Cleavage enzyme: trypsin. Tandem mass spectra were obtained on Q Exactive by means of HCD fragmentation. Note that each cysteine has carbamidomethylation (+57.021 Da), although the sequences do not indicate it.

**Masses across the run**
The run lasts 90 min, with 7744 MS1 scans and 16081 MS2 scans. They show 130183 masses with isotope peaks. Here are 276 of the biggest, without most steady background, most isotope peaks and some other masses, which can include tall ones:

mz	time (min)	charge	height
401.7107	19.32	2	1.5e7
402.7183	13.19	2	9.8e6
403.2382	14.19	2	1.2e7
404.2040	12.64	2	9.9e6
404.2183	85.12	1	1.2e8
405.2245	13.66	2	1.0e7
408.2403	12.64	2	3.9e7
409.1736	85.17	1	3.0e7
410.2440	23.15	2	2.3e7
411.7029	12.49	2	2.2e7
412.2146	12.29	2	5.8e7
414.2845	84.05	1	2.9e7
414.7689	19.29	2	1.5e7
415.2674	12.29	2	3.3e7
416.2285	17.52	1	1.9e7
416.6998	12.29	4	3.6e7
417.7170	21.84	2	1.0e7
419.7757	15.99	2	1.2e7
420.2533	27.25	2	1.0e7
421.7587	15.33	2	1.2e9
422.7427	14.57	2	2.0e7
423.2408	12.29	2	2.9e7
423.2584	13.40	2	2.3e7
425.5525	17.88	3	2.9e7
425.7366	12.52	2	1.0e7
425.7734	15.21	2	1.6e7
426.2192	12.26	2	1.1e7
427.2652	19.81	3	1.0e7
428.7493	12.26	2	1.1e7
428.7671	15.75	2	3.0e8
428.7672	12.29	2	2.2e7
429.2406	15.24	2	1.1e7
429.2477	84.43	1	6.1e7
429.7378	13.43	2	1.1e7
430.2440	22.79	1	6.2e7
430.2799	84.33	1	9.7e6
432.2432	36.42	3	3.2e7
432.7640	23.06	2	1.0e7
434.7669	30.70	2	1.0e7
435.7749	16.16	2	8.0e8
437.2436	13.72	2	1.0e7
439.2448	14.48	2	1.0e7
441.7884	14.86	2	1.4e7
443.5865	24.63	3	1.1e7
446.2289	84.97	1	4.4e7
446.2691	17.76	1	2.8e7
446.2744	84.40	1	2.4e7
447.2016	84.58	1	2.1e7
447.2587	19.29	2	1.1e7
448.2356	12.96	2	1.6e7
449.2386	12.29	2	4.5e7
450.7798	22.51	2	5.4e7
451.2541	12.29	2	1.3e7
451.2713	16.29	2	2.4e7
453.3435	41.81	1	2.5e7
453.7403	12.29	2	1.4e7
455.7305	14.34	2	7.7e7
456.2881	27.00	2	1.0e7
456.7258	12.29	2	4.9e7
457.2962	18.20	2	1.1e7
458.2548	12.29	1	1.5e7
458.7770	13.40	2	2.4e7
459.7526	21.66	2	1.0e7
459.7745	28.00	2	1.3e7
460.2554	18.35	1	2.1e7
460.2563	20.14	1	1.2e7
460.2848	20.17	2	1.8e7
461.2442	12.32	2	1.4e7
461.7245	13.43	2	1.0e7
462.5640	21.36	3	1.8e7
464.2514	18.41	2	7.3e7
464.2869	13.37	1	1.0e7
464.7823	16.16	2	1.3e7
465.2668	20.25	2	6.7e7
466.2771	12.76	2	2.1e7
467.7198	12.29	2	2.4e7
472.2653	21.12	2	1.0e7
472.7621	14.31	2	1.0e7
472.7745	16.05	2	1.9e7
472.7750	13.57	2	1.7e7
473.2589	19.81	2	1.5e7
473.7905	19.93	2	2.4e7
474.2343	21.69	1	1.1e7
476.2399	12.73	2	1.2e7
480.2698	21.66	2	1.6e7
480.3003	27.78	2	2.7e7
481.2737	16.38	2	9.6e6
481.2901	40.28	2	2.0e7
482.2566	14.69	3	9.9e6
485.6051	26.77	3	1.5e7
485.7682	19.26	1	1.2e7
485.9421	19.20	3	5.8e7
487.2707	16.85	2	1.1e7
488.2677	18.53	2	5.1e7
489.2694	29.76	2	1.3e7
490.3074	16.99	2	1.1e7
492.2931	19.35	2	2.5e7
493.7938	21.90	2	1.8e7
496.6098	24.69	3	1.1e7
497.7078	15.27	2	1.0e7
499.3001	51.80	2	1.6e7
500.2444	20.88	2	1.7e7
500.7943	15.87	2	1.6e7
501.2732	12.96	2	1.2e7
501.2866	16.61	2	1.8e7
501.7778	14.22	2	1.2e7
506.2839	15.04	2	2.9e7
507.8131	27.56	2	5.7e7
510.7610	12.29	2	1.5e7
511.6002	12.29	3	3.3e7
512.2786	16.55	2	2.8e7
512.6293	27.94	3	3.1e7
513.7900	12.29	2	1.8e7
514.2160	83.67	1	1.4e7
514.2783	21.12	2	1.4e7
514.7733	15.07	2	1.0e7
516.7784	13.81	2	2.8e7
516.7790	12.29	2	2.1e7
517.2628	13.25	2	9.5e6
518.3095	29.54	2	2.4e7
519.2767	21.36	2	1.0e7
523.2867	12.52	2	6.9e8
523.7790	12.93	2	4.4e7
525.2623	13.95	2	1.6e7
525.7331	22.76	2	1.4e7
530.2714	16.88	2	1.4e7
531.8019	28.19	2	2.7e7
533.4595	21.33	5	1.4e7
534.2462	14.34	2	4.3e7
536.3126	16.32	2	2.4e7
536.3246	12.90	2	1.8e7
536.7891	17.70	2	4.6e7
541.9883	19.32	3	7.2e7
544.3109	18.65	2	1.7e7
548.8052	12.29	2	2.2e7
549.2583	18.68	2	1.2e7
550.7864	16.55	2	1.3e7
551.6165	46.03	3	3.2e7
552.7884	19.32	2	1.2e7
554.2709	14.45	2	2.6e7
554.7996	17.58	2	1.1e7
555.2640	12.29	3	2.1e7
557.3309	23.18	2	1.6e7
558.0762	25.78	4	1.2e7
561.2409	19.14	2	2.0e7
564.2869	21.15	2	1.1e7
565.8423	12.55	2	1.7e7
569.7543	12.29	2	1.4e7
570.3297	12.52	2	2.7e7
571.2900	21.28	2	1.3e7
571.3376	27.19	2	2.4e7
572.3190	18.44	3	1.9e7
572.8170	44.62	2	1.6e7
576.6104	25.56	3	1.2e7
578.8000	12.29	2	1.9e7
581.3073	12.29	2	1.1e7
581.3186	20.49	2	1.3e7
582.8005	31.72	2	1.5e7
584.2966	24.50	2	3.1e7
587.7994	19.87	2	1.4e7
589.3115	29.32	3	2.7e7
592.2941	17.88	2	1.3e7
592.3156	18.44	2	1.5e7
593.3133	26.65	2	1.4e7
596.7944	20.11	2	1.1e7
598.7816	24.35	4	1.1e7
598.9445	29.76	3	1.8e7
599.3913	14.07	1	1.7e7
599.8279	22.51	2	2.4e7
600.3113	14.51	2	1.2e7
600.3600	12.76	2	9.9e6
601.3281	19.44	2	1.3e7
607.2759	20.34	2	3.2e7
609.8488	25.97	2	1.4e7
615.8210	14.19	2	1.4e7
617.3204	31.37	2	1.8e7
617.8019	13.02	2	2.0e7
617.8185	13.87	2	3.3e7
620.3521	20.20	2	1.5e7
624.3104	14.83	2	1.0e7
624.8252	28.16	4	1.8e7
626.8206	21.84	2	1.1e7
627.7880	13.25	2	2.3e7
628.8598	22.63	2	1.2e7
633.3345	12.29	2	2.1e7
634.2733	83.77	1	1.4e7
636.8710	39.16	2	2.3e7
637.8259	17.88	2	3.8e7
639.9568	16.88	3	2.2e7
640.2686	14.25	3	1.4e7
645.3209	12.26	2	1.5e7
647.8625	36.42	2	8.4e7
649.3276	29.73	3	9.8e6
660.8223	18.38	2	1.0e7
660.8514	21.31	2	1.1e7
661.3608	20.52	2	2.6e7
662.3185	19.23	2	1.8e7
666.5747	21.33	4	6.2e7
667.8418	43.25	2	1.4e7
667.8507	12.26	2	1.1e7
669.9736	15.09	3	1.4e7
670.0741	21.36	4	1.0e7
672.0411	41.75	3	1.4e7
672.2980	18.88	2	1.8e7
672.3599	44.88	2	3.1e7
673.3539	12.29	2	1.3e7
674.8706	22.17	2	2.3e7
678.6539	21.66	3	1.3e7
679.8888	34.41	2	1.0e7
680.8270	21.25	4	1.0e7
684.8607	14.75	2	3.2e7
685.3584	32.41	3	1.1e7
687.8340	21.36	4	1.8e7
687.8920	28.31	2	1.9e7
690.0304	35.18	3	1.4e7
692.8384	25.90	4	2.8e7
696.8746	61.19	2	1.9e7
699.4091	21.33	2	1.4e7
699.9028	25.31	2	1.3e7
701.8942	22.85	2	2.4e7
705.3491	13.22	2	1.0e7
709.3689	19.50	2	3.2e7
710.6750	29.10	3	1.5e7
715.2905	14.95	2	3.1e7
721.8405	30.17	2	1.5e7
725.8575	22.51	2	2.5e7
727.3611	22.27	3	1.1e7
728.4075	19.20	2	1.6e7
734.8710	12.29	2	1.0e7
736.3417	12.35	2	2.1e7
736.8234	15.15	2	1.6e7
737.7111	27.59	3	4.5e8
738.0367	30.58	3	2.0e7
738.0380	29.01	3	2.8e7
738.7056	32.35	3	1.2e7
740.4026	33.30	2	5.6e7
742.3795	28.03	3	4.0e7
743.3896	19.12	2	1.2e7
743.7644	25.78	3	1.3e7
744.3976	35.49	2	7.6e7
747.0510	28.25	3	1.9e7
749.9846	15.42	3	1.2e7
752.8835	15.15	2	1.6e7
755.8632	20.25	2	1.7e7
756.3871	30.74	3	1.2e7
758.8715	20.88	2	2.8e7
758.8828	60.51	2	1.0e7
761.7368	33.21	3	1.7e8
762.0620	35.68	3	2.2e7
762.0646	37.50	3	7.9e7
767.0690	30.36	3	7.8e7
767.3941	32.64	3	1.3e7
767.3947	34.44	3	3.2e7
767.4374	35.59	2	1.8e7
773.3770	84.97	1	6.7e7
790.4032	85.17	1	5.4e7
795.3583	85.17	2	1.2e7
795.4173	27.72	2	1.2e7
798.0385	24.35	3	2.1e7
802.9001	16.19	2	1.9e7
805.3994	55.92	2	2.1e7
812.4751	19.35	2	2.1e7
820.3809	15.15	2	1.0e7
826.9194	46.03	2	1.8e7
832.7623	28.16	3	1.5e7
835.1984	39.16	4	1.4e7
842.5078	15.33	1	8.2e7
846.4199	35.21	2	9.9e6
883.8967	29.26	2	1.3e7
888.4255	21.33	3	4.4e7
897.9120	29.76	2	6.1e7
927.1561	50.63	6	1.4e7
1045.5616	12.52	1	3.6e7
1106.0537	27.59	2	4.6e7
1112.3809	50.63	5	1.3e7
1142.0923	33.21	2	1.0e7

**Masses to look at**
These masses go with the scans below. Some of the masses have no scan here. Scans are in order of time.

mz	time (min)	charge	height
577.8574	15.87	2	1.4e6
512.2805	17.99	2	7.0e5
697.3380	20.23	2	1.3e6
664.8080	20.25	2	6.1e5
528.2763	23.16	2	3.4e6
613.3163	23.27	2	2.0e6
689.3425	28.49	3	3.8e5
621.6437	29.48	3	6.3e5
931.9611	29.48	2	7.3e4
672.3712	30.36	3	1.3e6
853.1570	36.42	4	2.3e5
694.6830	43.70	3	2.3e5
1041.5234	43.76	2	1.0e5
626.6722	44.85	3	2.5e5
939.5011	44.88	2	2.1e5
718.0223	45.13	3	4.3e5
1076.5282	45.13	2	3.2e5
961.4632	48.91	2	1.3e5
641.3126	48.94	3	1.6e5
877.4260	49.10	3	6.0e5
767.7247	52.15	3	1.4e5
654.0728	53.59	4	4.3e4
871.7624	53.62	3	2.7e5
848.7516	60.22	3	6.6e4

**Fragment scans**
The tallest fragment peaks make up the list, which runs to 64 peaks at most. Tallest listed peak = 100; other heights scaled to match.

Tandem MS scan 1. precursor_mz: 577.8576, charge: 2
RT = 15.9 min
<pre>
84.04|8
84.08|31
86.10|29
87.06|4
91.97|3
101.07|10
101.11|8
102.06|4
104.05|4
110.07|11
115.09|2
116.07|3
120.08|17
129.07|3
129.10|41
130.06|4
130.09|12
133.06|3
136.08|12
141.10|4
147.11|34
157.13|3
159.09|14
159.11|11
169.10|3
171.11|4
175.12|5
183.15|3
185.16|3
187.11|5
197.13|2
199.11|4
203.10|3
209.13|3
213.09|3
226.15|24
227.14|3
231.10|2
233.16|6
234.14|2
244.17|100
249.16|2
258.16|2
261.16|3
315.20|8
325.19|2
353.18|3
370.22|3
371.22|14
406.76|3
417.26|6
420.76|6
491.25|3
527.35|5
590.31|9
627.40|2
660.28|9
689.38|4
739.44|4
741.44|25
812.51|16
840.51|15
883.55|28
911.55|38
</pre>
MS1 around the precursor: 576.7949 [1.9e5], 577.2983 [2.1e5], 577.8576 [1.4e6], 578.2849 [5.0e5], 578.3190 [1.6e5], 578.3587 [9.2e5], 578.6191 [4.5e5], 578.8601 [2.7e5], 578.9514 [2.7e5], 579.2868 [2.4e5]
Top hit: FLRPINVAPK, 99%
Assigned peaks:
* 84.08 = Imm-K-NH3
* 86.10 = Imm-L/I
* 87.06 = Imm-N
* 101.11 = Imm-K
* 120.08 = Imm-F
* 129.10 = y1-H2O
* 130.09 = y1-NH3
* 141.10 = internal AP-CO
* 147.11 = y1
* 169.10 = internal AP
* 171.11 = internal VA
* 226.15 = y2-H2O
* 227.14 = y2-NH3
* 233.16 = a2
* 244.17 = y2
* 261.16 = b2
* 315.20 = y3
* 325.19 = internal PIN
* 371.22 = b6++
* 417.26 = b3
* 420.76 = b7++
* 627.40 = b5
* 741.44 = b6
* 812.51 = a7
* 840.51 = b7
* 883.55 = a8
* 911.55 = b8

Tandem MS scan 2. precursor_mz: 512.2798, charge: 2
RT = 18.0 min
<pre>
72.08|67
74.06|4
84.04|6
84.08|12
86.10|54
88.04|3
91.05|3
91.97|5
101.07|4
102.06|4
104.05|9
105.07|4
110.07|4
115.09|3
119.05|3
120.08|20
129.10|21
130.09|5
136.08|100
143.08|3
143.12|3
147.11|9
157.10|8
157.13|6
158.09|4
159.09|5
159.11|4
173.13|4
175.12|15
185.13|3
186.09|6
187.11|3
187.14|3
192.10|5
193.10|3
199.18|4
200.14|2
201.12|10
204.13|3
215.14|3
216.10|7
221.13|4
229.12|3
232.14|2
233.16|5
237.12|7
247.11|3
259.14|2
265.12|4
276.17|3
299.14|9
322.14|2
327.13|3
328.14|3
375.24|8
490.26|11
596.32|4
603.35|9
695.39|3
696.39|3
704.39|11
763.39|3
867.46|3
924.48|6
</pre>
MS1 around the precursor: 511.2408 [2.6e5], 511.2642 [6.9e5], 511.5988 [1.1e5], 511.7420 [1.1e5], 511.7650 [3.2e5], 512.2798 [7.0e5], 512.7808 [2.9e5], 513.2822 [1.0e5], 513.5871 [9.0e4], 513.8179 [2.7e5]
Top hit: VGYTLDVTR, 99%
Assigned peaks:
* 72.08 = Imm-V
* 74.06 = Imm-T
* 86.10 = Imm-L/I
* 88.04 = Imm-D
* 129.10 = a2
* 136.08 = Imm-Y
* 157.10 = b2
* 158.09 = y1-NH3
* 173.13 = internal VT-CO
* 175.12 = y1
* 187.14 = internal TL-CO
* 201.12 = internal VT
* 215.14 = internal TL
* 229.12 = internal LD
* 237.12 = y4-NH3++
* 247.11 = internal YT-H2O
* 259.14 = y2-NH3
* 265.12 = internal YT
* 276.17 = y2
* 322.14 = internal GYT
* 375.24 = y3
* 490.26 = y4
* 603.35 = y5
* 704.39 = y6
* 867.46 = y7
* 924.48 = y8

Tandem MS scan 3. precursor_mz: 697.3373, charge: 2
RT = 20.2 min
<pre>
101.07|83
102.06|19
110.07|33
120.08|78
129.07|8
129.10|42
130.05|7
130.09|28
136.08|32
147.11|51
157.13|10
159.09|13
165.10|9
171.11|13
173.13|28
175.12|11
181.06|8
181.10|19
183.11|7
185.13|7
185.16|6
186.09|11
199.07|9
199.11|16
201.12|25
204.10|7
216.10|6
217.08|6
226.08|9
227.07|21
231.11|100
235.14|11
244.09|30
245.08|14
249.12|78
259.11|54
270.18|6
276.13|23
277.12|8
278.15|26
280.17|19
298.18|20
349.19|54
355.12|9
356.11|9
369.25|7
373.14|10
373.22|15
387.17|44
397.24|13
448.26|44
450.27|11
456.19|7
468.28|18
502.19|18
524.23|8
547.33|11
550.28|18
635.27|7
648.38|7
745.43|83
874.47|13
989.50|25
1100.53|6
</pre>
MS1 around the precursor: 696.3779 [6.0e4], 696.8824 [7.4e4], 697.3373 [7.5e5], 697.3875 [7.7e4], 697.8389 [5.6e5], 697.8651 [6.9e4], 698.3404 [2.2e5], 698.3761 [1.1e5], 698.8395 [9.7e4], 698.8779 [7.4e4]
Top hit: EFQDEPTVVAMK, 99%
Assigned peaks:
* 101.07 = Imm-Q
* 102.06 = a1
* 120.08 = Imm-F
* 129.10 = y1-H2O
* 130.09 = y1-NH3
* 147.11 = y1
* 171.11 = internal VA
* 173.13 = internal TV-CO
* 181.10 = internal PT-H2O
* 183.11 = internal TV-H2O
* 199.11 = internal PT
* 201.12 = internal TV
* 216.10 = internal QD-CO
* 217.08 = internal DE-CO
* 227.07 = internal DE-H2O
* 244.09 = internal QD
* 245.08 = internal DE
* 249.12 = a2
* 259.11 = b2-H2O
* 270.18 = internal VVA
* 276.13 = internal FQ
* 277.12 = b2
* 278.15 = y2
* 280.17 = internal PTV-H2O
* 298.18 = internal PTV
* 349.19 = y3
* 355.12 = internal QDE-H2O
* 373.14 = internal QDE
* 373.22 = y7++
* 387.17 = b3-H2O
* 397.24 = internal PTVV
* 448.26 = y4
* 468.28 = internal PTVVA
* 502.19 = b4-H2O
* 547.33 = y5
* 550.28 = y10-H2O++
* 648.38 = y6
* 745.43 = y7
* 874.47 = y8
* 989.50 = y9
* 1100.53 = y10-NH3

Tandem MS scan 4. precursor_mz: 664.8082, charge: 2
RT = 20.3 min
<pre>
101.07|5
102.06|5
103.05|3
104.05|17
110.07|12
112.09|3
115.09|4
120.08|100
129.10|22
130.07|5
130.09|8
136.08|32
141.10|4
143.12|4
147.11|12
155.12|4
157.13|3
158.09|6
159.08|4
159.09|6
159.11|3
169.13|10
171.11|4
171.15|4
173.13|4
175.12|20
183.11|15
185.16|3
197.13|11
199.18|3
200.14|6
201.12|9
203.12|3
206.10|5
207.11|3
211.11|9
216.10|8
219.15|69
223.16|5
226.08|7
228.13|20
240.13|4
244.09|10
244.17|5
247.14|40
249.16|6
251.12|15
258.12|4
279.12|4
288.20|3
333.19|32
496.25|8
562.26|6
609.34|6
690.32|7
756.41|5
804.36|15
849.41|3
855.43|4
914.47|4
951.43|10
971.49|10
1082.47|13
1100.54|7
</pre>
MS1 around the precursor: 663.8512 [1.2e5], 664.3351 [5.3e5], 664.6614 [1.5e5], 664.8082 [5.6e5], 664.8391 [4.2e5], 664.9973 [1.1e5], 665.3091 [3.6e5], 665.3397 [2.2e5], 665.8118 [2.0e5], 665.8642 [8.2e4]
Top hit: FVMFNQNDGTR, 99%
Assigned peaks:
* 101.07 = Imm-Q
* 104.05 = Imm-M
* 112.09 = Imm-R-NH3
* 120.08 = Imm-F
* 158.09 = y1-NH3
* 159.08 = internal GT
* 175.12 = y1
* 219.15 = a2
* 247.14 = b2
* 251.12 = internal MF-CO
* 279.12 = internal MF
* 333.19 = y3
* 562.26 = y5
* 690.32 = y6
* 804.36 = y7
* 951.43 = y8
* 1082.47 = y9

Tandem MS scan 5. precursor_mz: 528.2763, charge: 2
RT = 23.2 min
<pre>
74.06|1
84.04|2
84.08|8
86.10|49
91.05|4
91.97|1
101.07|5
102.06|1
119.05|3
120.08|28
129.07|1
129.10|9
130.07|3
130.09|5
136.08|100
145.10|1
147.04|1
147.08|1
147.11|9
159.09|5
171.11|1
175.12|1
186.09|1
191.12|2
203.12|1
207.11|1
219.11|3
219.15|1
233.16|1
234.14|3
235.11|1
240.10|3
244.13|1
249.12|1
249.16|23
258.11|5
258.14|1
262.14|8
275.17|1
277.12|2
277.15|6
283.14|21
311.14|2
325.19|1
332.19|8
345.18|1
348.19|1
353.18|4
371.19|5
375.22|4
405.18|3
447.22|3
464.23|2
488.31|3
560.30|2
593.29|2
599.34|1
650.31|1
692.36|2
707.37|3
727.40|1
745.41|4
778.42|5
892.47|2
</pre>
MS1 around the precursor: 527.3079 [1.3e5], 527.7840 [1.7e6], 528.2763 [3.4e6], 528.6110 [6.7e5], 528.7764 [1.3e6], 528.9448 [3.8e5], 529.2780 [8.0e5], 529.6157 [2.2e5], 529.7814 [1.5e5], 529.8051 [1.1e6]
Top hit: YFEQLIDK, 99%
Assigned peaks:
* 84.04 = Imm-E-H2O
* 84.08 = Imm-K-NH3
* 86.10 = Imm-L/I
* 101.07 = Imm-Q
* 102.06 = Imm-E
* 120.08 = Imm-F
* 129.10 = y1-H2O
* 130.09 = y1-NH3
* 136.08 = Imm-Y
* 147.11 = y1
* 240.10 = internal EQ-H2O
* 244.13 = y2-H2O
* 249.12 = internal FE-CO
* 258.11 = internal EQ
* 262.14 = y2
* 277.12 = internal FE
* 283.14 = a2
* 311.14 = b2
* 353.18 = internal EQL-H2O
* 371.19 = internal EQL
* 375.22 = y3
* 405.18 = internal FEQ
* 488.31 = y4
* 599.34 = y5-NH3
* 727.40 = y6-H2O
* 745.41 = y6
* 892.47 = y7

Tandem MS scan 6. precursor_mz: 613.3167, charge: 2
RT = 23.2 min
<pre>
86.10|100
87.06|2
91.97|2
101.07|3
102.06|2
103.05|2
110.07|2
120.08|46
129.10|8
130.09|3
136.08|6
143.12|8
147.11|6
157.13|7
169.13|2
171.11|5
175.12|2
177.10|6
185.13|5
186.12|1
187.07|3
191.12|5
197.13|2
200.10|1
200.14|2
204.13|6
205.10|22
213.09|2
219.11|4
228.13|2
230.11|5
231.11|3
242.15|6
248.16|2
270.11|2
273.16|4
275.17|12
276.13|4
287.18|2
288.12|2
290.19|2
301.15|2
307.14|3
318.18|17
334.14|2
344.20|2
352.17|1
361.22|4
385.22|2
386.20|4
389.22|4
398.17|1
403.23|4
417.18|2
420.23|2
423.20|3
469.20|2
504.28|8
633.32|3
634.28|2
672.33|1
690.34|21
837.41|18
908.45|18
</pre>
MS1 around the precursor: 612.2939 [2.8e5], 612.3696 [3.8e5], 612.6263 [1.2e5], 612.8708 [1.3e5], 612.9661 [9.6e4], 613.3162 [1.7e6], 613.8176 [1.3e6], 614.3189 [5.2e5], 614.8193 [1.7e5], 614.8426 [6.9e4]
Top hit: FGVVDFDKNGK, 55%
Assigned peaks:
* 87.06 = Imm-N
* 120.08 = Imm-F
* 129.10 = y1-H2O
* 130.09 = y1-NH3
* 147.11 = y1
* 177.10 = a2
* 186.12 = y2-H2O
* 204.13 = y2
* 205.10 = b2
* 301.15 = y3-NH3
* 318.18 = y3
* 385.22 = b4-H2O
* 403.23 = b4
* 908.45 = b8

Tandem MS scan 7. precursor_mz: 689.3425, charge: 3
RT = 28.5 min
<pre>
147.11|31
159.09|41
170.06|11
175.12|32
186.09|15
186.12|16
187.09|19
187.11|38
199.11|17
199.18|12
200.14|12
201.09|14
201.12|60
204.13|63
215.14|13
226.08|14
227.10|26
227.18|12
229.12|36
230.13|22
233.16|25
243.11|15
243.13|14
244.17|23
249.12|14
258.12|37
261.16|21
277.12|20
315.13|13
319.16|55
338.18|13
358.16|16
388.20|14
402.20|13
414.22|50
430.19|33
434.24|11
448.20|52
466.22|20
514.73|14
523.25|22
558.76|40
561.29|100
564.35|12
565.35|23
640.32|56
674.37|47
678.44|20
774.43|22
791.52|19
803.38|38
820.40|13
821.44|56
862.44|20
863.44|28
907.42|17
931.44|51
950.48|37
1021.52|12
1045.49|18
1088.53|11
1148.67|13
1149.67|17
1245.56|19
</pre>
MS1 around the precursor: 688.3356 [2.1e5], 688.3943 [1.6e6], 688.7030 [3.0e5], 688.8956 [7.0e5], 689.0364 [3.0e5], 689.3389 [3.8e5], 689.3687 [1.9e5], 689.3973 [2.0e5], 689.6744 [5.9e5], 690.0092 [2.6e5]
Top hit: AWRPEYQNAEFILEDGK, 99%
Assigned peaks:
* 147.11 = y1
* 159.09 = Imm-W
* 186.09 = internal NA
* 186.12 = y2-H2O
* 187.11 = y2-NH3
* 199.11 = internal PE-CO
* 199.18 = internal IL-CO
* 201.09 = internal AE
* 204.13 = y2
* 215.14 = internal LE-CO
* 227.10 = internal PE
* 227.18 = internal IL
* 230.13 = a2
* 233.16 = internal FI-CO
* 243.11 = internal QN
* 243.13 = internal LE
* 249.12 = internal EF-CO
* 258.12 = b2
* 261.16 = internal FI
* 277.12 = internal EF
* 315.13 = internal NAE
* 319.16 = y3
* 358.16 = internal LED
* 402.20 = b6++
* 414.22 = b3
* 430.19 = y4-H2O
* 448.20 = y4
* 466.22 = b7++
* 514.73 = b8-NH3++
* 523.25 = b8++
* 558.76 = b9++
* 561.29 = y5
* 640.32 = b5
* 674.37 = y6
* 803.38 = b6
* 821.44 = y7
* 931.44 = b7
* 950.48 = y8
* 1021.52 = y9
* 1045.49 = b8
* 1245.56 = b10

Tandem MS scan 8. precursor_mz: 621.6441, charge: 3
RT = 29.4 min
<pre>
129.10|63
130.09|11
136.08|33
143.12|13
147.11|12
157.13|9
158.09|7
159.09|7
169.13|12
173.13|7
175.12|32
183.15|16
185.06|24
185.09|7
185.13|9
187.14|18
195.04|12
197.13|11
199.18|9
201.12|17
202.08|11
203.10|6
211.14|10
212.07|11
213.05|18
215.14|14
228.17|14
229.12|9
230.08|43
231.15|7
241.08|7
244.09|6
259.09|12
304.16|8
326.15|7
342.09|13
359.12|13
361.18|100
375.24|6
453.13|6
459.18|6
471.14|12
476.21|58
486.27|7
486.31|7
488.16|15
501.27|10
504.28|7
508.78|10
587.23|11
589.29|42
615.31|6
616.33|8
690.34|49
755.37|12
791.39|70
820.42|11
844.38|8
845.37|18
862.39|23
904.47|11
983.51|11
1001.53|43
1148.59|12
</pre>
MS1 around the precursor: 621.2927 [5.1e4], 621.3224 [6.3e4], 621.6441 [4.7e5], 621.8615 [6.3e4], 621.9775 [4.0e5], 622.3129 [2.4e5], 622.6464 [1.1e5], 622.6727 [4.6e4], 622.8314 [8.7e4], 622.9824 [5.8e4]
Top hit: DNEEVKFPLTTLDGER, 99%
Assigned peaks:
* 158.09 = y1-NH3
* 175.12 = y1
* 183.15 = internal PL-CO
* 185.09 = internal TT-H2O
* 187.14 = internal LT-CO
* 197.13 = internal LT-H2O
* 201.12 = internal EV-CO
* 202.08 = a2
* 203.10 = internal TT
* 211.14 = internal PL
* 212.07 = b2-H2O
* 213.05 = b2-NH3
* 215.14 = internal LT
* 228.17 = internal VK
* 229.12 = internal EV
* 230.08 = b2
* 241.08 = internal EE-H2O
* 244.09 = internal NE
* 259.09 = internal EE
* 304.16 = y2
* 342.09 = b3-NH3
* 359.12 = b3
* 361.18 = y3
* 375.24 = internal VKF
* 459.18 = y4-NH3
* 471.14 = b4-NH3
* 476.21 = y4
* 486.31 = internal KFPL
* 488.16 = b4
* 501.27 = y9++
* 504.28 = internal EVKF
* 587.23 = b5
* 589.29 = y5
* 690.34 = y6
* 791.39 = y7
* 844.38 = b7-H2O
* 845.37 = b7-NH3
* 862.39 = b7
* 904.47 = y8
* 983.51 = y9-H2O
* 1001.53 = y9
* 1148.59 = y10

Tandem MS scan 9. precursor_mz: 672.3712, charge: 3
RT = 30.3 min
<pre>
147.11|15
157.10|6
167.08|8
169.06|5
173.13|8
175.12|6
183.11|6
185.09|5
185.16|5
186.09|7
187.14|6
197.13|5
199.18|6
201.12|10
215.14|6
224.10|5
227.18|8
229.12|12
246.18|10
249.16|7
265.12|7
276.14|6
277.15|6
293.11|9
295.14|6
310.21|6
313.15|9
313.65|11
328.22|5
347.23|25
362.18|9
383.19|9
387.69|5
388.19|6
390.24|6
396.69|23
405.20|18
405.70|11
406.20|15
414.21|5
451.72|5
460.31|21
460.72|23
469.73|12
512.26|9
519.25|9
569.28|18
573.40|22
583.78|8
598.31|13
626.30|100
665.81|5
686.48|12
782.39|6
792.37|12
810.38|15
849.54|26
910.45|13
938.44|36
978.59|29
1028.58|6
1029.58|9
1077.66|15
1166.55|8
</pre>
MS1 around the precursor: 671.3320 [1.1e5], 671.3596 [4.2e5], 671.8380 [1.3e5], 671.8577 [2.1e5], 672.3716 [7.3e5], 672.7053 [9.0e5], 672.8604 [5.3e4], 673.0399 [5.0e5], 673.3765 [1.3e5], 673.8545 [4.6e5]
Top hit: RGPGGSGGPSQVEYILLTVK, 99%
Assigned peaks:
* 147.11 = y1
* 157.10 = internal PS-CO
* 167.08 = internal PS-H2O
* 173.13 = internal TV-CO
* 183.11 = internal TV-H2O
* 185.09 = internal PS
* 187.14 = internal LT-CO
* 197.13 = internal LT-H2O
* 199.18 = internal IL-CO
* 201.12 = internal TV
* 215.14 = internal LT
* 227.18 = internal IL
* 229.12 = internal VE
* 246.18 = y2
* 249.16 = internal YI-CO
* 265.12 = internal EY-CO
* 276.14 = b7-H2O++
* 277.15 = internal YI
* 293.11 = internal EY
* 295.14 = internal PSQ-H2O
* 310.21 = internal LLT-H2O
* 313.15 = internal PSQ
* 313.65 = b8++
* 328.22 = internal LLT
* 347.23 = y3
* 362.18 = b9++
* 388.19 = internal EYI-H2O
* 390.24 = internal YIL
* 396.69 = b10-H2O++
* 405.70 = b10++
* 406.20 = internal EYI
* 460.31 = y4
* 460.72 = b11-H2O++
* 469.73 = b11++
* 512.26 = b6
* 519.25 = b12++
* 569.28 = b7
* 573.40 = y5
* 583.78 = b13++
* 598.31 = a8
* 626.30 = b8
* 686.48 = y6
* 782.39 = a10
* 792.37 = b10-H2O
* 810.38 = b10
* 849.54 = y7
* 910.45 = a11
* 938.44 = b11
* 978.59 = y8
* 1077.66 = y9
* 1166.55 = b13

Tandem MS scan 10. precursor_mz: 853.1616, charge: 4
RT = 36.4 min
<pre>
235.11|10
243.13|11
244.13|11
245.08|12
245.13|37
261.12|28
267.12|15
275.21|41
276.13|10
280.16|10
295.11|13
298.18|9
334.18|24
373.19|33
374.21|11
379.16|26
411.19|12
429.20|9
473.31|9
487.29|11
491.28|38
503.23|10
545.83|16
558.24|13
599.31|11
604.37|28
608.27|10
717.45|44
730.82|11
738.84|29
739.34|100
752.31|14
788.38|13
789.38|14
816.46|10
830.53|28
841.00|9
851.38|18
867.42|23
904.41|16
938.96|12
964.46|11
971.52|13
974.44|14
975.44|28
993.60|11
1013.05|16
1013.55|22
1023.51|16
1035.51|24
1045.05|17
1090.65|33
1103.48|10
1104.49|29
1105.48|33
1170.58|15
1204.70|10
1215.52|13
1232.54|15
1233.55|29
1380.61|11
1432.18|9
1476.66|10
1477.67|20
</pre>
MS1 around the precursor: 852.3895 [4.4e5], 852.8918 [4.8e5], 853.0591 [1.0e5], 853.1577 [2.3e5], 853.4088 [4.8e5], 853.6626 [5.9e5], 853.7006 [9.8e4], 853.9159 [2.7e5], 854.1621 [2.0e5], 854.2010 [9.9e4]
Top hit: GYLSQYM(ox)VTDNDKMEADLDNPYILITDKK, 55%; else GYLSQYMVTDNDKM(ox)EADLDNPYILITDKK, 35%
The site of the modification is ambiguous.
Assigned peaks for the first candidate:
* 275.21 = y2
* 334.18 = b3
* 374.21 = internal PYI
* 379.16 = internal SQY
* 429.20 = internal EADL
* 487.29 = internal PYIL
* 491.28 = y4
* 545.83 = y9++
* 604.37 = y5
* 717.45 = y6
* 830.53 = y7
* 993.60 = y8
* 1090.65 = y9
* 1204.70 = y10

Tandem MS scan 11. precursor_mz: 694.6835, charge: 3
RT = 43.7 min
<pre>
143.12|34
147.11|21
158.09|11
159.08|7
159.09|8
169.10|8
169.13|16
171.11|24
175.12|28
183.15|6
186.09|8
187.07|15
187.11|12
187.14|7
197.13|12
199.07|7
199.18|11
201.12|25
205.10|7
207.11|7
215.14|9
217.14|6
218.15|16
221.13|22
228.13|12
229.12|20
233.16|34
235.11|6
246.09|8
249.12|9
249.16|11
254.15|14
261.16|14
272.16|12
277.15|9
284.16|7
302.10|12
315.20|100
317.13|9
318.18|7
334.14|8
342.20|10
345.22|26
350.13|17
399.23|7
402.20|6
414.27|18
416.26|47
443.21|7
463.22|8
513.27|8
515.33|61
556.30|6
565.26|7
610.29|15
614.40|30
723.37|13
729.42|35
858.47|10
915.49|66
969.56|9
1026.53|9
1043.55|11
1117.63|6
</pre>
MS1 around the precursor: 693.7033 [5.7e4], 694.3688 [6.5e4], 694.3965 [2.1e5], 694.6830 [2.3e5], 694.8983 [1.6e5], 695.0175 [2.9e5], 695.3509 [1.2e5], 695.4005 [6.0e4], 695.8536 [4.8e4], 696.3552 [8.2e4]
Top hit: LFGEYLMNAQGEDVVAGIR, 99%
Assigned peaks:
* 143.12 = internal VA-CO
* 158.09 = y1-NH3
* 159.08 = internal GE-CO
* 171.11 = internal VA
* 175.12 = y1
* 186.09 = internal NA
* 187.07 = internal GE
* 205.10 = internal FG
* 228.13 = internal VAG
* 233.16 = a2
* 246.09 = internal MN
* 249.16 = internal YL-CO
* 261.16 = b2
* 277.15 = internal YL
* 302.10 = internal GED
* 317.13 = internal MNA
* 318.18 = b3
* 334.14 = internal FGE
* 345.22 = y3
* 350.13 = internal GEY
* 399.23 = y4-NH3
* 416.26 = y4
* 443.21 = internal EDVV
* 463.22 = internal GEYL
* 513.27 = y10-H2O++
* 515.33 = y5
* 610.29 = b5
* 614.40 = y6
* 723.37 = b6
* 729.42 = y7
* 858.47 = y8
* 915.49 = y9
* 1026.53 = y10-NH3
* 1043.55 = y10

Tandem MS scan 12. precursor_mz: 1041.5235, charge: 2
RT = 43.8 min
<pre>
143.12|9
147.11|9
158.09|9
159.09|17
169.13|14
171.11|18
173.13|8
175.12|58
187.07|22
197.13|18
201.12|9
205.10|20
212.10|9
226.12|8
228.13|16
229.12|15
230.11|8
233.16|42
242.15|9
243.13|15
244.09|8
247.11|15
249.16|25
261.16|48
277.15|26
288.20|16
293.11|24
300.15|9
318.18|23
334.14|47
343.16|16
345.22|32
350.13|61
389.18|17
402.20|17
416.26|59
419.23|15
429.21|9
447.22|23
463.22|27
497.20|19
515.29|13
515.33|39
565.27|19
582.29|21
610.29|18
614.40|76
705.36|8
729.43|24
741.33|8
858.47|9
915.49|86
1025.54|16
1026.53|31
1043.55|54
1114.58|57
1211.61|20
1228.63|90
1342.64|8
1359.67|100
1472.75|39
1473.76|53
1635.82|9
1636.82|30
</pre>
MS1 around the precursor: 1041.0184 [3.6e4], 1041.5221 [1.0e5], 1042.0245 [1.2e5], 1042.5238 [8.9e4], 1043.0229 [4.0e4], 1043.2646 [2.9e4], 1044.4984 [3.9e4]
Same neutral mass as scan 11, at another charge and at about the same time. Recurring here: scan 11's y3, y4, y5, y6, y7, y8, y9 and y10.
Top hit: LFGEYLMNAQGEDVVAGIR, 99%
Assigned peaks:
* 143.12 = internal VA-CO
* 158.09 = y1-NH3
* 171.11 = internal VA
* 175.12 = y1
* 187.07 = internal GE
* 205.10 = internal FG
* 228.13 = internal VAG
* 233.16 = a2
* 242.15 = internal AGI
* 249.16 = internal YL-CO
* 261.16 = b2
* 277.15 = internal YL
* 288.20 = y2
* 293.11 = internal EY
* 318.18 = b3
* 334.14 = internal FGE
* 345.22 = y3
* 350.13 = internal GEY
* 416.26 = y4
* 419.23 = a4
* 429.21 = b4-H2O
* 447.22 = b4
* 463.22 = internal GEYL
* 497.20 = internal FGEY
* 515.33 = y5
* 582.29 = a5
* 610.29 = b5
* 614.40 = y6
* 705.36 = b6-H2O
* 729.43 = y7
* 858.47 = y8
* 915.49 = y9
* 1025.54 = y10-H2O
* 1026.53 = y10-NH3
* 1043.55 = y10
* 1114.58 = y11
* 1211.61 = y12-NH3
* 1228.63 = y12
* 1342.64 = y13-NH3
* 1359.67 = y13
* 1472.75 = y14
* 1473.76 = y14 iso1
* 1635.82 = y15

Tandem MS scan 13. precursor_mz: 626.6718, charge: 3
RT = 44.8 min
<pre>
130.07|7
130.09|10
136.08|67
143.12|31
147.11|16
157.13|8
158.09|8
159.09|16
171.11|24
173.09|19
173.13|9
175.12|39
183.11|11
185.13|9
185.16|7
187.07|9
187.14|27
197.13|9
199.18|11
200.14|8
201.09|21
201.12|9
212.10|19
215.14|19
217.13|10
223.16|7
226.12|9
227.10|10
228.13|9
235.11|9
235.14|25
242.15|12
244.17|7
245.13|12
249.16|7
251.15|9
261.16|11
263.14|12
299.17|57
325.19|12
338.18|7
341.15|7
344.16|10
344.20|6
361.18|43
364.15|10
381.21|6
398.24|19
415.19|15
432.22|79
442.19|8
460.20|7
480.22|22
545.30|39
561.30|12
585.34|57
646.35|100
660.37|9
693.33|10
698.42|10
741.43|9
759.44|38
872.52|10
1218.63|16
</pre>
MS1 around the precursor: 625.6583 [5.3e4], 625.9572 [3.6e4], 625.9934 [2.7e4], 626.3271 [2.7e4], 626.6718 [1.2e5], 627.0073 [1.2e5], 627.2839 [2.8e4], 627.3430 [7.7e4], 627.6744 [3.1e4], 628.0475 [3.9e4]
Top hit: GLQVYVN(deam)GSSLLTIAGER, 90%
Assigned peaks:
* 136.08 = Imm-Y
* 143.12 = a2
* 157.13 = internal IA-CO
* 158.09 = y1-NH3
* 171.11 = b2
* 173.13 = internal SL-CO
* 175.12 = y1
* 183.11 = internal SL-H2O
* 185.13 = internal IA
* 187.07 = internal GE
* 187.14 = internal LT-CO
* 197.13 = internal LT-H2O
* 200.14 = internal QV-CO
* 201.12 = internal SL
* 215.14 = internal LT
* 228.13 = internal QV
* 235.14 = internal VY-CO
* 242.15 = internal LQ
* 263.14 = internal VY
* 299.17 = b3
* 344.16 = y3-NH3
* 361.18 = y3
* 381.21 = b4-NH3
* 398.24 = b4
* 415.19 = y4-NH3
* 432.22 = y4
* 545.30 = y5
* 561.30 = b5
* 646.35 = y6
* 660.37 = b6
* 741.43 = y7-H2O
* 759.44 = y7
* 872.52 = y8
* 1218.63 = y12

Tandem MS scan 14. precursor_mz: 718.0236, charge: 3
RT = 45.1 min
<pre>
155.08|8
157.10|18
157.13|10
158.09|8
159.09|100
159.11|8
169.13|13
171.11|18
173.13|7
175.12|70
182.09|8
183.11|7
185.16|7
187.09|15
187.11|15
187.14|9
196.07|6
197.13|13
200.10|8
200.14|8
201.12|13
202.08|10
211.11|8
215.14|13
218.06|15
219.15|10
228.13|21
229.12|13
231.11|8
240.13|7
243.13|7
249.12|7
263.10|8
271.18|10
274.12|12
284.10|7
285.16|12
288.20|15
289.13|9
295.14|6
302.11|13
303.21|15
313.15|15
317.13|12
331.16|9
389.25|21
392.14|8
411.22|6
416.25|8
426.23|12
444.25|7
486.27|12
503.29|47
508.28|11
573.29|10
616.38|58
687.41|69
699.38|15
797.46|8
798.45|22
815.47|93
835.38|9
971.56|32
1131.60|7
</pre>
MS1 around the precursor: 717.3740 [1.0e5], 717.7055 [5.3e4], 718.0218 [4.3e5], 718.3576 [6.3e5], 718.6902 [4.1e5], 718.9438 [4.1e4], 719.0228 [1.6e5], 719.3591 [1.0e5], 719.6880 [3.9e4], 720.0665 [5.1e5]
Top hit: IGSSVEFDWCGVQALNTIR, 99%
Assigned peaks:
* 157.10 = internal GV
* 158.09 = y1-NH3
* 159.09 = Imm-W
* 159.11 = internal SV-CO
* 171.11 = b2
* 175.12 = y1
* 187.11 = internal SV
* 187.14 = internal TI-CO
* 197.13 = internal TI-H2O
* 200.10 = internal QA
* 200.14 = internal VQ-CO
* 201.12 = internal VE-CO
* 211.11 = internal VE-H2O
* 215.14 = internal TI
* 218.06 = internal CG
* 228.13 = internal VQ
* 229.12 = internal VE
* 240.13 = b3-H2O
* 263.10 = internal FD
* 271.18 = y2-NH3
* 274.12 = internal DW-CO
* 285.16 = internal GVQ
* 288.20 = y2
* 302.11 = internal DW
* 317.13 = internal CGV
* 331.16 = internal GSSV
* 389.25 = y3
* 392.14 = internal EFD
* 416.25 = a5
* 426.23 = b5-H2O
* 444.25 = b5
* 486.27 = y4-NH3
* 503.29 = y4
* 573.29 = b6
* 616.38 = y5
* 687.41 = y6
* 797.46 = y7-H2O
* 798.45 = y7-NH3
* 815.47 = y7
* 835.38 = b8
* 971.56 = y9
* 1131.60 = y10

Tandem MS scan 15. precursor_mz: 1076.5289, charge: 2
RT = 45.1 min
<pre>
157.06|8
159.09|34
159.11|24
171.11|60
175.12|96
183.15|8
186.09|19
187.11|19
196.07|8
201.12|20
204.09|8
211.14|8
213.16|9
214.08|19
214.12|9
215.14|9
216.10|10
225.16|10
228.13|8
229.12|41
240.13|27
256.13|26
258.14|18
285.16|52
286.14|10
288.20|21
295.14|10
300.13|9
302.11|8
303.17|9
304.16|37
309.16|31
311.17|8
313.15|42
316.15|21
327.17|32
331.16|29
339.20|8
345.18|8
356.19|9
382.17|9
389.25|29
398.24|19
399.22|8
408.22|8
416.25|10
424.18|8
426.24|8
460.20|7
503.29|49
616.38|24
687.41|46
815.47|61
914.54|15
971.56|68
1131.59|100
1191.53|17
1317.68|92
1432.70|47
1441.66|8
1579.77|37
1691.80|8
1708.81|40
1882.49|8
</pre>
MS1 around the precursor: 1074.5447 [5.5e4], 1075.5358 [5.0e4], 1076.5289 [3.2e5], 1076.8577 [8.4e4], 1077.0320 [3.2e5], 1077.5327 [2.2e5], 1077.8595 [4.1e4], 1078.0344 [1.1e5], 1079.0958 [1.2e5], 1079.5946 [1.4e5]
Same neutral mass as scan 14, in a different charge state and at about the same time. Shared peaks include scan 14's y2, y3, y4, y5, y6, y7, y9 and y10.
Top hit: IGSSVEFDWCGVQALNTIR, 99%
Assigned peaks:
* 159.09 = Imm-W
* 159.11 = internal SV-CO
* 171.11 = b2
* 175.12 = y1
* 187.11 = internal SV
* 201.12 = internal VE-CO
* 215.14 = internal TI
* 216.10 = internal NT
* 228.13 = internal VQ
* 229.12 = internal VE
* 240.13 = b3-H2O
* 258.14 = b3
* 285.16 = internal GVQ
* 288.20 = y2
* 302.11 = internal DW
* 316.15 = internal SVE
* 327.17 = b4-H2O
* 331.16 = internal GSSV
* 345.18 = b4
* 356.19 = internal GVQA
* 389.25 = y3
* 426.24 = b5-H2O
* 503.29 = y4
* 616.38 = y5
* 687.41 = y6
* 815.47 = y7
* 914.54 = y8
* 971.56 = y9
* 1131.59 = y10
* 1317.68 = y11
* 1432.70 = y12
* 1579.77 = y13
* 1708.81 = y14

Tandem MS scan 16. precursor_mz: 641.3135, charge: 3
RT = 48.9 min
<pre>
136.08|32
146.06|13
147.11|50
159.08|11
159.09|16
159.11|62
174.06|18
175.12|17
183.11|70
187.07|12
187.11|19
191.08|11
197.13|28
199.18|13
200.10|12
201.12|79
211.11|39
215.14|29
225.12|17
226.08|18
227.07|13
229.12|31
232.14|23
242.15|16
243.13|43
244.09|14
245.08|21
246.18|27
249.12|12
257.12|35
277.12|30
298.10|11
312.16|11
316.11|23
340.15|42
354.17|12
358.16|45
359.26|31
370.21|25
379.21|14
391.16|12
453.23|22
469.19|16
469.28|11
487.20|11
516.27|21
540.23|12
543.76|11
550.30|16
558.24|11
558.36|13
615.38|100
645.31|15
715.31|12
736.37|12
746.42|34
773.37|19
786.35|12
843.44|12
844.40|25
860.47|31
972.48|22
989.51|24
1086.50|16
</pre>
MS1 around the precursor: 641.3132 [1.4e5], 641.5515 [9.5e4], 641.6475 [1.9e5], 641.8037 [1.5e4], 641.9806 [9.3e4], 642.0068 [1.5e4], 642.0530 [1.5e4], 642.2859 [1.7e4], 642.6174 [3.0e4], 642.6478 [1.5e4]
Top hit: DIELEDAFENMGAQIVK, 99%
Assigned peaks:
* 147.11 = y1
* 159.08 = internal DA-CO
* 187.07 = internal DA
* 200.10 = internal AQ
* 201.12 = a2
* 211.11 = b2-H2O
* 215.14 = internal IE-CO
* 225.12 = internal IE-H2O
* 226.08 = internal EN-H2O
* 227.07 = internal ED-H2O
* 229.12 = b2
* 242.15 = internal QI
* 243.13 = internal IE
* 244.09 = internal EN
* 245.08 = internal ED
* 246.18 = y2
* 249.12 = internal FE-CO
* 257.12 = internal GAQ
* 277.12 = internal FE
* 298.10 = internal EDA-H2O
* 316.11 = internal EDA
* 340.15 = b3-H2O
* 358.16 = b3
* 359.26 = y3
* 370.21 = internal GAQI
* 391.16 = internal FEN
* 453.23 = b4-H2O
* 487.20 = internal ELED
* 558.36 = y5
* 615.38 = y6
* 715.31 = b6
* 746.42 = y7
* 786.35 = b7
* 843.44 = y8-NH3
* 860.47 = y8
* 972.48 = y9-NH3
* 989.51 = y9

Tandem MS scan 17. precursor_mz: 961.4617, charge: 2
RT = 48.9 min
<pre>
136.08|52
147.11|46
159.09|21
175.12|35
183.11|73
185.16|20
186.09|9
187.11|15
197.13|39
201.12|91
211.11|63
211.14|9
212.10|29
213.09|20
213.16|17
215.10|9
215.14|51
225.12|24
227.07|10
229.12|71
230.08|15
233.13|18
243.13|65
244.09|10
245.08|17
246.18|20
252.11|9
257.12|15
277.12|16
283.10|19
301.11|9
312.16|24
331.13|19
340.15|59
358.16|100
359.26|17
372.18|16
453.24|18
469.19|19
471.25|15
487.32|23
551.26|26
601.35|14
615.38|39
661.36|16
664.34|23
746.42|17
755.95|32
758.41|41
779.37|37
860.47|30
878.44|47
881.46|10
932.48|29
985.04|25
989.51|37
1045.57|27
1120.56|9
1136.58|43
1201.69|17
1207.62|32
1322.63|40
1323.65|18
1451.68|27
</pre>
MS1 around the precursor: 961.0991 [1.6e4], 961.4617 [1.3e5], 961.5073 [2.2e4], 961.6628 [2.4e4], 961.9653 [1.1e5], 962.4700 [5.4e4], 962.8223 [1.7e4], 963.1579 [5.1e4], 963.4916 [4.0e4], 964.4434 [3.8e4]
Same neutral mass as scan 16, in a different charge state and at about the same time. Shared peaks include scan 16's b3, y1, y2, y3, y6, y7, y8 and y9.
Top hit: DIELEDAFENMGAQIVK, 90%
Assigned peaks:
* 147.11 = y1
* 185.16 = internal IV-CO
* 201.12 = a2
* 211.11 = b2-H2O
* 213.16 = internal IV
* 215.14 = internal IE-CO
* 225.12 = internal IE-H2O
* 227.07 = internal ED-H2O
* 229.12 = b2
* 243.13 = internal IE
* 244.09 = internal EN
* 245.08 = internal ED
* 246.18 = y2
* 257.12 = internal GAQ
* 277.12 = internal FE
* 340.15 = b3-H2O
* 358.16 = b3
* 359.26 = y3
* 372.18 = internal ELE
* 453.24 = b4-H2O
* 471.25 = b4
* 487.32 = y4
* 615.38 = y6
* 746.42 = y7
* 860.47 = y8
* 989.51 = y9
* 1136.58 = y10
* 1207.62 = y11
* 1322.63 = y12
* 1451.68 = y13

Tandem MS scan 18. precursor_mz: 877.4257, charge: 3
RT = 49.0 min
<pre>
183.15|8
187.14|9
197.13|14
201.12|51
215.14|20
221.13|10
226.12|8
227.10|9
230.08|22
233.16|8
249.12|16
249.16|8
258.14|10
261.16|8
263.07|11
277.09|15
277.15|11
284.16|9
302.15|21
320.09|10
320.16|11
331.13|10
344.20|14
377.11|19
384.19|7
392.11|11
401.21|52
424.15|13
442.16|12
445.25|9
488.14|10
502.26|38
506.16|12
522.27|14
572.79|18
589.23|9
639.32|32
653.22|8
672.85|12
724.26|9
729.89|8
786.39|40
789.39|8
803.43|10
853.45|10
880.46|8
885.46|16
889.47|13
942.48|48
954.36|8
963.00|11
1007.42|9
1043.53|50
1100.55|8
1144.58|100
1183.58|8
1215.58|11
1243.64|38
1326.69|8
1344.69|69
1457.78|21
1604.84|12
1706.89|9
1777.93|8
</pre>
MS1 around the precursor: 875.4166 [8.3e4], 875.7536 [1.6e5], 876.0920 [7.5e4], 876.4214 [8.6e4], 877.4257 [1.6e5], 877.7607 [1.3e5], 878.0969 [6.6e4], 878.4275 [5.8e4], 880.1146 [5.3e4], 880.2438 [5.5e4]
Top hit: TVGGDM(ox)EFATFITVTTGVFHTPER with an M+1 precursor, 99%
Assigned peaks:
* 187.14 = internal IT-CO
* 197.13 = internal IT-H2O
* 201.12 = b2
* 215.14 = internal IT
* 221.13 = internal TF-CO
* 227.10 = internal PE
* 230.08 = internal GGD
* 233.16 = internal FI-CO
* 249.12 = internal TF
* 258.14 = b3
* 261.16 = internal FI
* 263.07 = internal DM(ox)
* 277.09 = internal M(ox)E
* 320.09 = internal GDM(ox)
* 320.16 = y5++
* 377.11 = internal GGDM(ox)
* 384.19 = y3-NH3
* 392.11 = internal DM(ox)E
* 401.21 = y3
* 424.15 = internal M(ox)EF
* 502.26 = y4
* 522.27 = y9++
* 572.79 = y10++
* 639.32 = y5
* 672.85 = y12++
* 786.39 = y6
* 853.45 = y15++
* 880.46 = y16-NH3++
* 885.46 = y7
* 942.48 = y8
* 1007.42 = b10-H2O
* 1043.53 = y9
* 1100.55 = y19++
* 1144.58 = y10
* 1243.64 = y11
* 1326.69 = y12-H2O
* 1344.69 = y12
* 1457.78 = y13
* 1604.84 = y14

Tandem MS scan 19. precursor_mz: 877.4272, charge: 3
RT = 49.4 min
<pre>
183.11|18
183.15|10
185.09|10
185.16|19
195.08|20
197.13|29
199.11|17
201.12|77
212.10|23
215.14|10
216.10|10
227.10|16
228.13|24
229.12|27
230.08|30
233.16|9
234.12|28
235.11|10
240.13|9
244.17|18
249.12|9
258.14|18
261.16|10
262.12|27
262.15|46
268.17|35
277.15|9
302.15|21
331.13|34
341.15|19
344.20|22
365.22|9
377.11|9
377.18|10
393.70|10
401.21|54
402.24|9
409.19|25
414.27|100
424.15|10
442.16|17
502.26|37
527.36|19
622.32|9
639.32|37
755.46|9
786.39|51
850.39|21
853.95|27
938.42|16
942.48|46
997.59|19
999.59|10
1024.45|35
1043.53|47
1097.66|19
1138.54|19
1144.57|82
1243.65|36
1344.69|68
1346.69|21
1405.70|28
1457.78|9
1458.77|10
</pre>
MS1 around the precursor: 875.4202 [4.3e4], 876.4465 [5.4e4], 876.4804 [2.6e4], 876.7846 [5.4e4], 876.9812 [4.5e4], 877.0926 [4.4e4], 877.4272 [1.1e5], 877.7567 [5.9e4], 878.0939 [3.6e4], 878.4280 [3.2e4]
Top hit: TVGGDM(ox)EFATFITVTTGVFHTPER with an M+1 precursor, 99%
Assigned peaks:
* 183.11 = b2-H2O
* 201.12 = b2
* 230.08 = internal GGD
* 240.13 = b3-H2O
* 258.14 = b3
* 377.11 = internal GGDM(ox)
* 393.70 = y6++
* 401.21 = y3
* 424.15 = internal M(ox)EF
* 502.26 = y4
* 622.32 = y11++
* 639.32 = y5
* 786.39 = y6
* 942.48 = y8
* 1043.53 = y9
* 1144.57 = y10
* 1243.65 = y11
* 1344.69 = y12
* 1457.78 = y13
* 1458.77 = y13 iso1

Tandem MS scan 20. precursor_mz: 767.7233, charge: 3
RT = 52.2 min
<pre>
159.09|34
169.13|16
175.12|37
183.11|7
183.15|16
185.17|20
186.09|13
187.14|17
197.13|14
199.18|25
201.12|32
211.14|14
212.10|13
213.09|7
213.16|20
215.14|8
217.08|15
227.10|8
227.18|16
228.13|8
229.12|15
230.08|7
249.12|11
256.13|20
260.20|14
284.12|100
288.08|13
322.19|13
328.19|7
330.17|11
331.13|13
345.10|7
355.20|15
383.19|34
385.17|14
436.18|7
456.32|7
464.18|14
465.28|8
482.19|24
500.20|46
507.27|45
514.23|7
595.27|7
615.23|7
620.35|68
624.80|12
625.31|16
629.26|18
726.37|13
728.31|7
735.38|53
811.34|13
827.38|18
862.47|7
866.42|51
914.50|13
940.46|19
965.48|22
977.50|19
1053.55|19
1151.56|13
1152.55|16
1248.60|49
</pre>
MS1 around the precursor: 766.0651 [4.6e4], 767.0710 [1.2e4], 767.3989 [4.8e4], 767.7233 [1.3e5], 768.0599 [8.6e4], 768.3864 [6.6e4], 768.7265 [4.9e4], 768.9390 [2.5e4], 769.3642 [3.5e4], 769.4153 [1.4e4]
Top hit: VLDPGETDILPGEVMDIGQFR, 99%
Assigned peaks:
* 175.12 = y1
* 185.17 = a2
* 213.16 = b2
* 284.12 = internal PGE
* 322.19 = y2
* 328.19 = b3
* 330.17 = internal TDI
* 383.19 = internal LDPG
* 385.17 = internal PGET
* 500.20 = internal PGETD
* 507.27 = y4
* 514.23 = internal PGEVM
* 620.35 = y5
* 624.80 = y11++
* 625.31 = y11++ iso1
* 629.26 = internal PGEVMD
* 735.38 = y6
* 827.38 = b8
* 866.42 = y7
* 940.46 = b9
* 965.48 = y8
* 1053.55 = b10
* 1151.56 = y10
* 1152.55 = y10 iso1
* 1248.60 = y11

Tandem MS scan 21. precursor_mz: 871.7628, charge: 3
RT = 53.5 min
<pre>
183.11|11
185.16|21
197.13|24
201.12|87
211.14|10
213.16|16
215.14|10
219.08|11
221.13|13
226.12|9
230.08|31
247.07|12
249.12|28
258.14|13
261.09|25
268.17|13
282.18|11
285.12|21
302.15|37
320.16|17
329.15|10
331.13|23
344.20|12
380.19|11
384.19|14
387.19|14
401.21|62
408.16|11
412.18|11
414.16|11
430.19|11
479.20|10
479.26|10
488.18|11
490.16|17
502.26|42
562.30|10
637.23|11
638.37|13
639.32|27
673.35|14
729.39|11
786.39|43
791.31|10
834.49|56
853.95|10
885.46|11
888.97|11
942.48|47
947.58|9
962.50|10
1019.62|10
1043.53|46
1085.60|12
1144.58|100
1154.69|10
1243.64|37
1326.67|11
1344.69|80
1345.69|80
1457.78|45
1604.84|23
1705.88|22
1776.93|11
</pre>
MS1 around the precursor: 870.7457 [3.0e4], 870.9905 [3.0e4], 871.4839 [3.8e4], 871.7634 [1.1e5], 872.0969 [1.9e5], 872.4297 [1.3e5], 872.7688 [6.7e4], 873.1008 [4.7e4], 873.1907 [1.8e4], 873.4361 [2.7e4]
Top hit: TVGGDMEFATFITVTTGVFHTPER, 99%
Assigned peaks:
* 183.11 = b2-H2O
* 197.13 = internal IT-H2O
* 201.12 = b2
* 215.14 = internal IT
* 219.08 = internal DM-CO
* 221.13 = internal TF-CO
* 230.08 = internal GGD
* 247.07 = internal DM
* 249.12 = internal TF
* 258.14 = b3
* 261.09 = internal ME
* 320.16 = y5++
* 329.15 = internal VGGD
* 384.19 = y3-NH3
* 401.21 = y3
* 408.16 = internal MEF
* 412.18 = b5-H2O
* 430.19 = b5
* 479.20 = internal MEFA
* 502.26 = y4
* 639.32 = y5
* 729.39 = y13++
* 786.39 = y6
* 885.46 = y7
* 888.97 = y16++
* 942.48 = y8
* 962.50 = y17++
* 1043.53 = y9
* 1144.58 = y10
* 1243.64 = y11
* 1326.67 = y12-H2O
* 1344.69 = y12
* 1345.69 = y12 iso1
* 1457.78 = y13
* 1604.84 = y14
* 1705.88 = y15
* 1776.93 = y16

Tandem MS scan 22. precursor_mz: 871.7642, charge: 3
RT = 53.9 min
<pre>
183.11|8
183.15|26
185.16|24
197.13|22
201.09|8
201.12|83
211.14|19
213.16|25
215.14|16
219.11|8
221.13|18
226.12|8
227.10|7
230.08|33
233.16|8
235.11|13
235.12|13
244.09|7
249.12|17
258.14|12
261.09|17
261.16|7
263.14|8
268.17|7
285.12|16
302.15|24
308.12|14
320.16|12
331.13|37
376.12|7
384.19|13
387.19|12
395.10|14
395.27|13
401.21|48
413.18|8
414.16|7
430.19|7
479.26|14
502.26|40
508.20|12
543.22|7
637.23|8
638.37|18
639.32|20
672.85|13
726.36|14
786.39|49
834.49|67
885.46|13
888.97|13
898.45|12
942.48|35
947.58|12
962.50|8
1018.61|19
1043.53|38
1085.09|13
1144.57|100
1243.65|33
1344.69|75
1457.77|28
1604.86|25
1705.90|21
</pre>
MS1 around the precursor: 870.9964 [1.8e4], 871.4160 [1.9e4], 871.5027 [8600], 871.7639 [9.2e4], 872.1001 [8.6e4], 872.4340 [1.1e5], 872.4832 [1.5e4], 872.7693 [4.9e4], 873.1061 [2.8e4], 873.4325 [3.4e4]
Same precursor as scan 21 and at about the same time. The peaks in common include scan 21's y9, y10, y11, y12, y13, y15, y16++ and y17++.
Top hit: TVGGDMEFATFITVTTGVFHTPER, 99%
Assigned peaks:
* 183.11 = b2-H2O
* 197.13 = internal IT-H2O
* 201.12 = b2
* 215.14 = internal IT
* 219.11 = internal FA
* 221.13 = internal TF-CO
* 227.10 = internal PE
* 230.08 = internal GGD
* 233.16 = internal FI-CO
* 249.12 = internal TF
* 258.14 = b3
* 261.09 = internal ME
* 261.16 = internal FI
* 320.16 = y5++
* 376.12 = internal DME
* 384.19 = y3-NH3
* 401.21 = y3
* 430.19 = b5
* 502.26 = y4
* 543.22 = b6-H2O
* 639.32 = y5
* 672.85 = y12++
* 786.39 = y6
* 885.46 = y7
* 888.97 = y16++
* 942.48 = y8
* 962.50 = y17++
* 1043.53 = y9
* 1144.57 = y10
* 1243.65 = y11
* 1344.69 = y12
* 1457.77 = y13
* 1705.90 = y15

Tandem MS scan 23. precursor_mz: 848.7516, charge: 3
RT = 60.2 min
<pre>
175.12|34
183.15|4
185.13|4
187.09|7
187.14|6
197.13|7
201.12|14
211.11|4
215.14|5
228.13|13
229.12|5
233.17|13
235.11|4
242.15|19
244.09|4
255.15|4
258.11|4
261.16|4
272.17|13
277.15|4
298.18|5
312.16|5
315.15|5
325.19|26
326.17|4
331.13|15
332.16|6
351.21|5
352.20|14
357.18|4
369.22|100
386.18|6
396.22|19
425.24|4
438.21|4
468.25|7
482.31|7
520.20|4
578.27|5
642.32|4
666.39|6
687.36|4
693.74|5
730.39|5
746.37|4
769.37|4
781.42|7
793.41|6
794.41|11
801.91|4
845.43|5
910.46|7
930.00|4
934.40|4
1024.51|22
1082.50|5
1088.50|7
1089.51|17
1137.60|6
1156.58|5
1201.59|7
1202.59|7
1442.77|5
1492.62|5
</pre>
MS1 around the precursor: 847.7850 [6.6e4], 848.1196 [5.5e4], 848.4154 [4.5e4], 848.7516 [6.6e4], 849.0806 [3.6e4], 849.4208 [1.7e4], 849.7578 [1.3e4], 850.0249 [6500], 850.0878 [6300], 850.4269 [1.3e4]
Top hit: EGWPVQAWQLFINEDTM(ox)IPPR with an M+1 precursor, 90%
Assigned peaks:
* 175.12 = y1
* 255.15 = y2-NH3
* 272.17 = y2
* 325.19 = internal PVQ
* 351.21 = y3-H2O
* 352.20 = y3-NH3
* 357.18 = internal INE
* 369.22 = y3
* 386.18 = internal QAW
* 396.22 = internal PVQA
* 482.31 = y4
* 666.39 = y6-CH4SO
* 730.39 = y6
* 781.42 = y7-CH4SO
* 845.43 = y7
* 910.46 = y8-CH4SO
* 1024.51 = y9-CH4SO
* 1082.50 = b9
* 1088.50 = y9
* 1089.51 = y9 iso1
* 1201.59 = y10
* 1202.59 = y10 iso1

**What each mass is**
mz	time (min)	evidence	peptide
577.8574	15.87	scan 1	FLRPINVAPK
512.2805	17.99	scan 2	VGYTLDVTR
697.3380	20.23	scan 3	EFQDEPTVVAMK
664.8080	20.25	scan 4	FVMFNQNDGTR
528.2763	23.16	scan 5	YFEQLIDK
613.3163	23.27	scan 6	FGVVDFDKNGK (uncertain)
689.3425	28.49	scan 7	AWRPEYQNAEFILEDGK
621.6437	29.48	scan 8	DNEEVKFPLTTLDGER
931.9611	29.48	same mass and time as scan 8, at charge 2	DNEEVKFPLTTLDGER
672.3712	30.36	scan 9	RGPGGSGGPSQVEYILLTVK
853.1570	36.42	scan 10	GYLSQYM(ox)VTDNDKMEADLDNPYILITDKK (site uncertain)
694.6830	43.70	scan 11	LFGEYLMNAQGEDVVAGIR
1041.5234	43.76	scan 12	LFGEYLMNAQGEDVVAGIR
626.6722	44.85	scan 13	GLQVYVN(deam)GSSLLTIAGER
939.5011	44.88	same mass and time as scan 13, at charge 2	GLQVYVN(deam)GSSLLTIAGER
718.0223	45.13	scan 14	IGSSVEFDWCGVQALNTIR
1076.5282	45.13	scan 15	IGSSVEFDWCGVQALNTIR
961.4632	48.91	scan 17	DIELEDAFENMGAQIVK
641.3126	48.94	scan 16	DIELEDAFENMGAQIVK
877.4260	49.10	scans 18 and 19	TVGGDM(ox)EFATFITVTTGVFHTPER with an M+1 precursor
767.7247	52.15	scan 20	VLDPGETDILPGEVMDIGQFR
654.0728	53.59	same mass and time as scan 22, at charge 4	TVGGDMEFATFITVTTGVFHTPER
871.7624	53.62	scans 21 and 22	TVGGDMEFATFITVTTGVFHTPER
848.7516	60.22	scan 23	EGWPVQAWQLFINEDTM(ox)IPPR with an M+1 precursor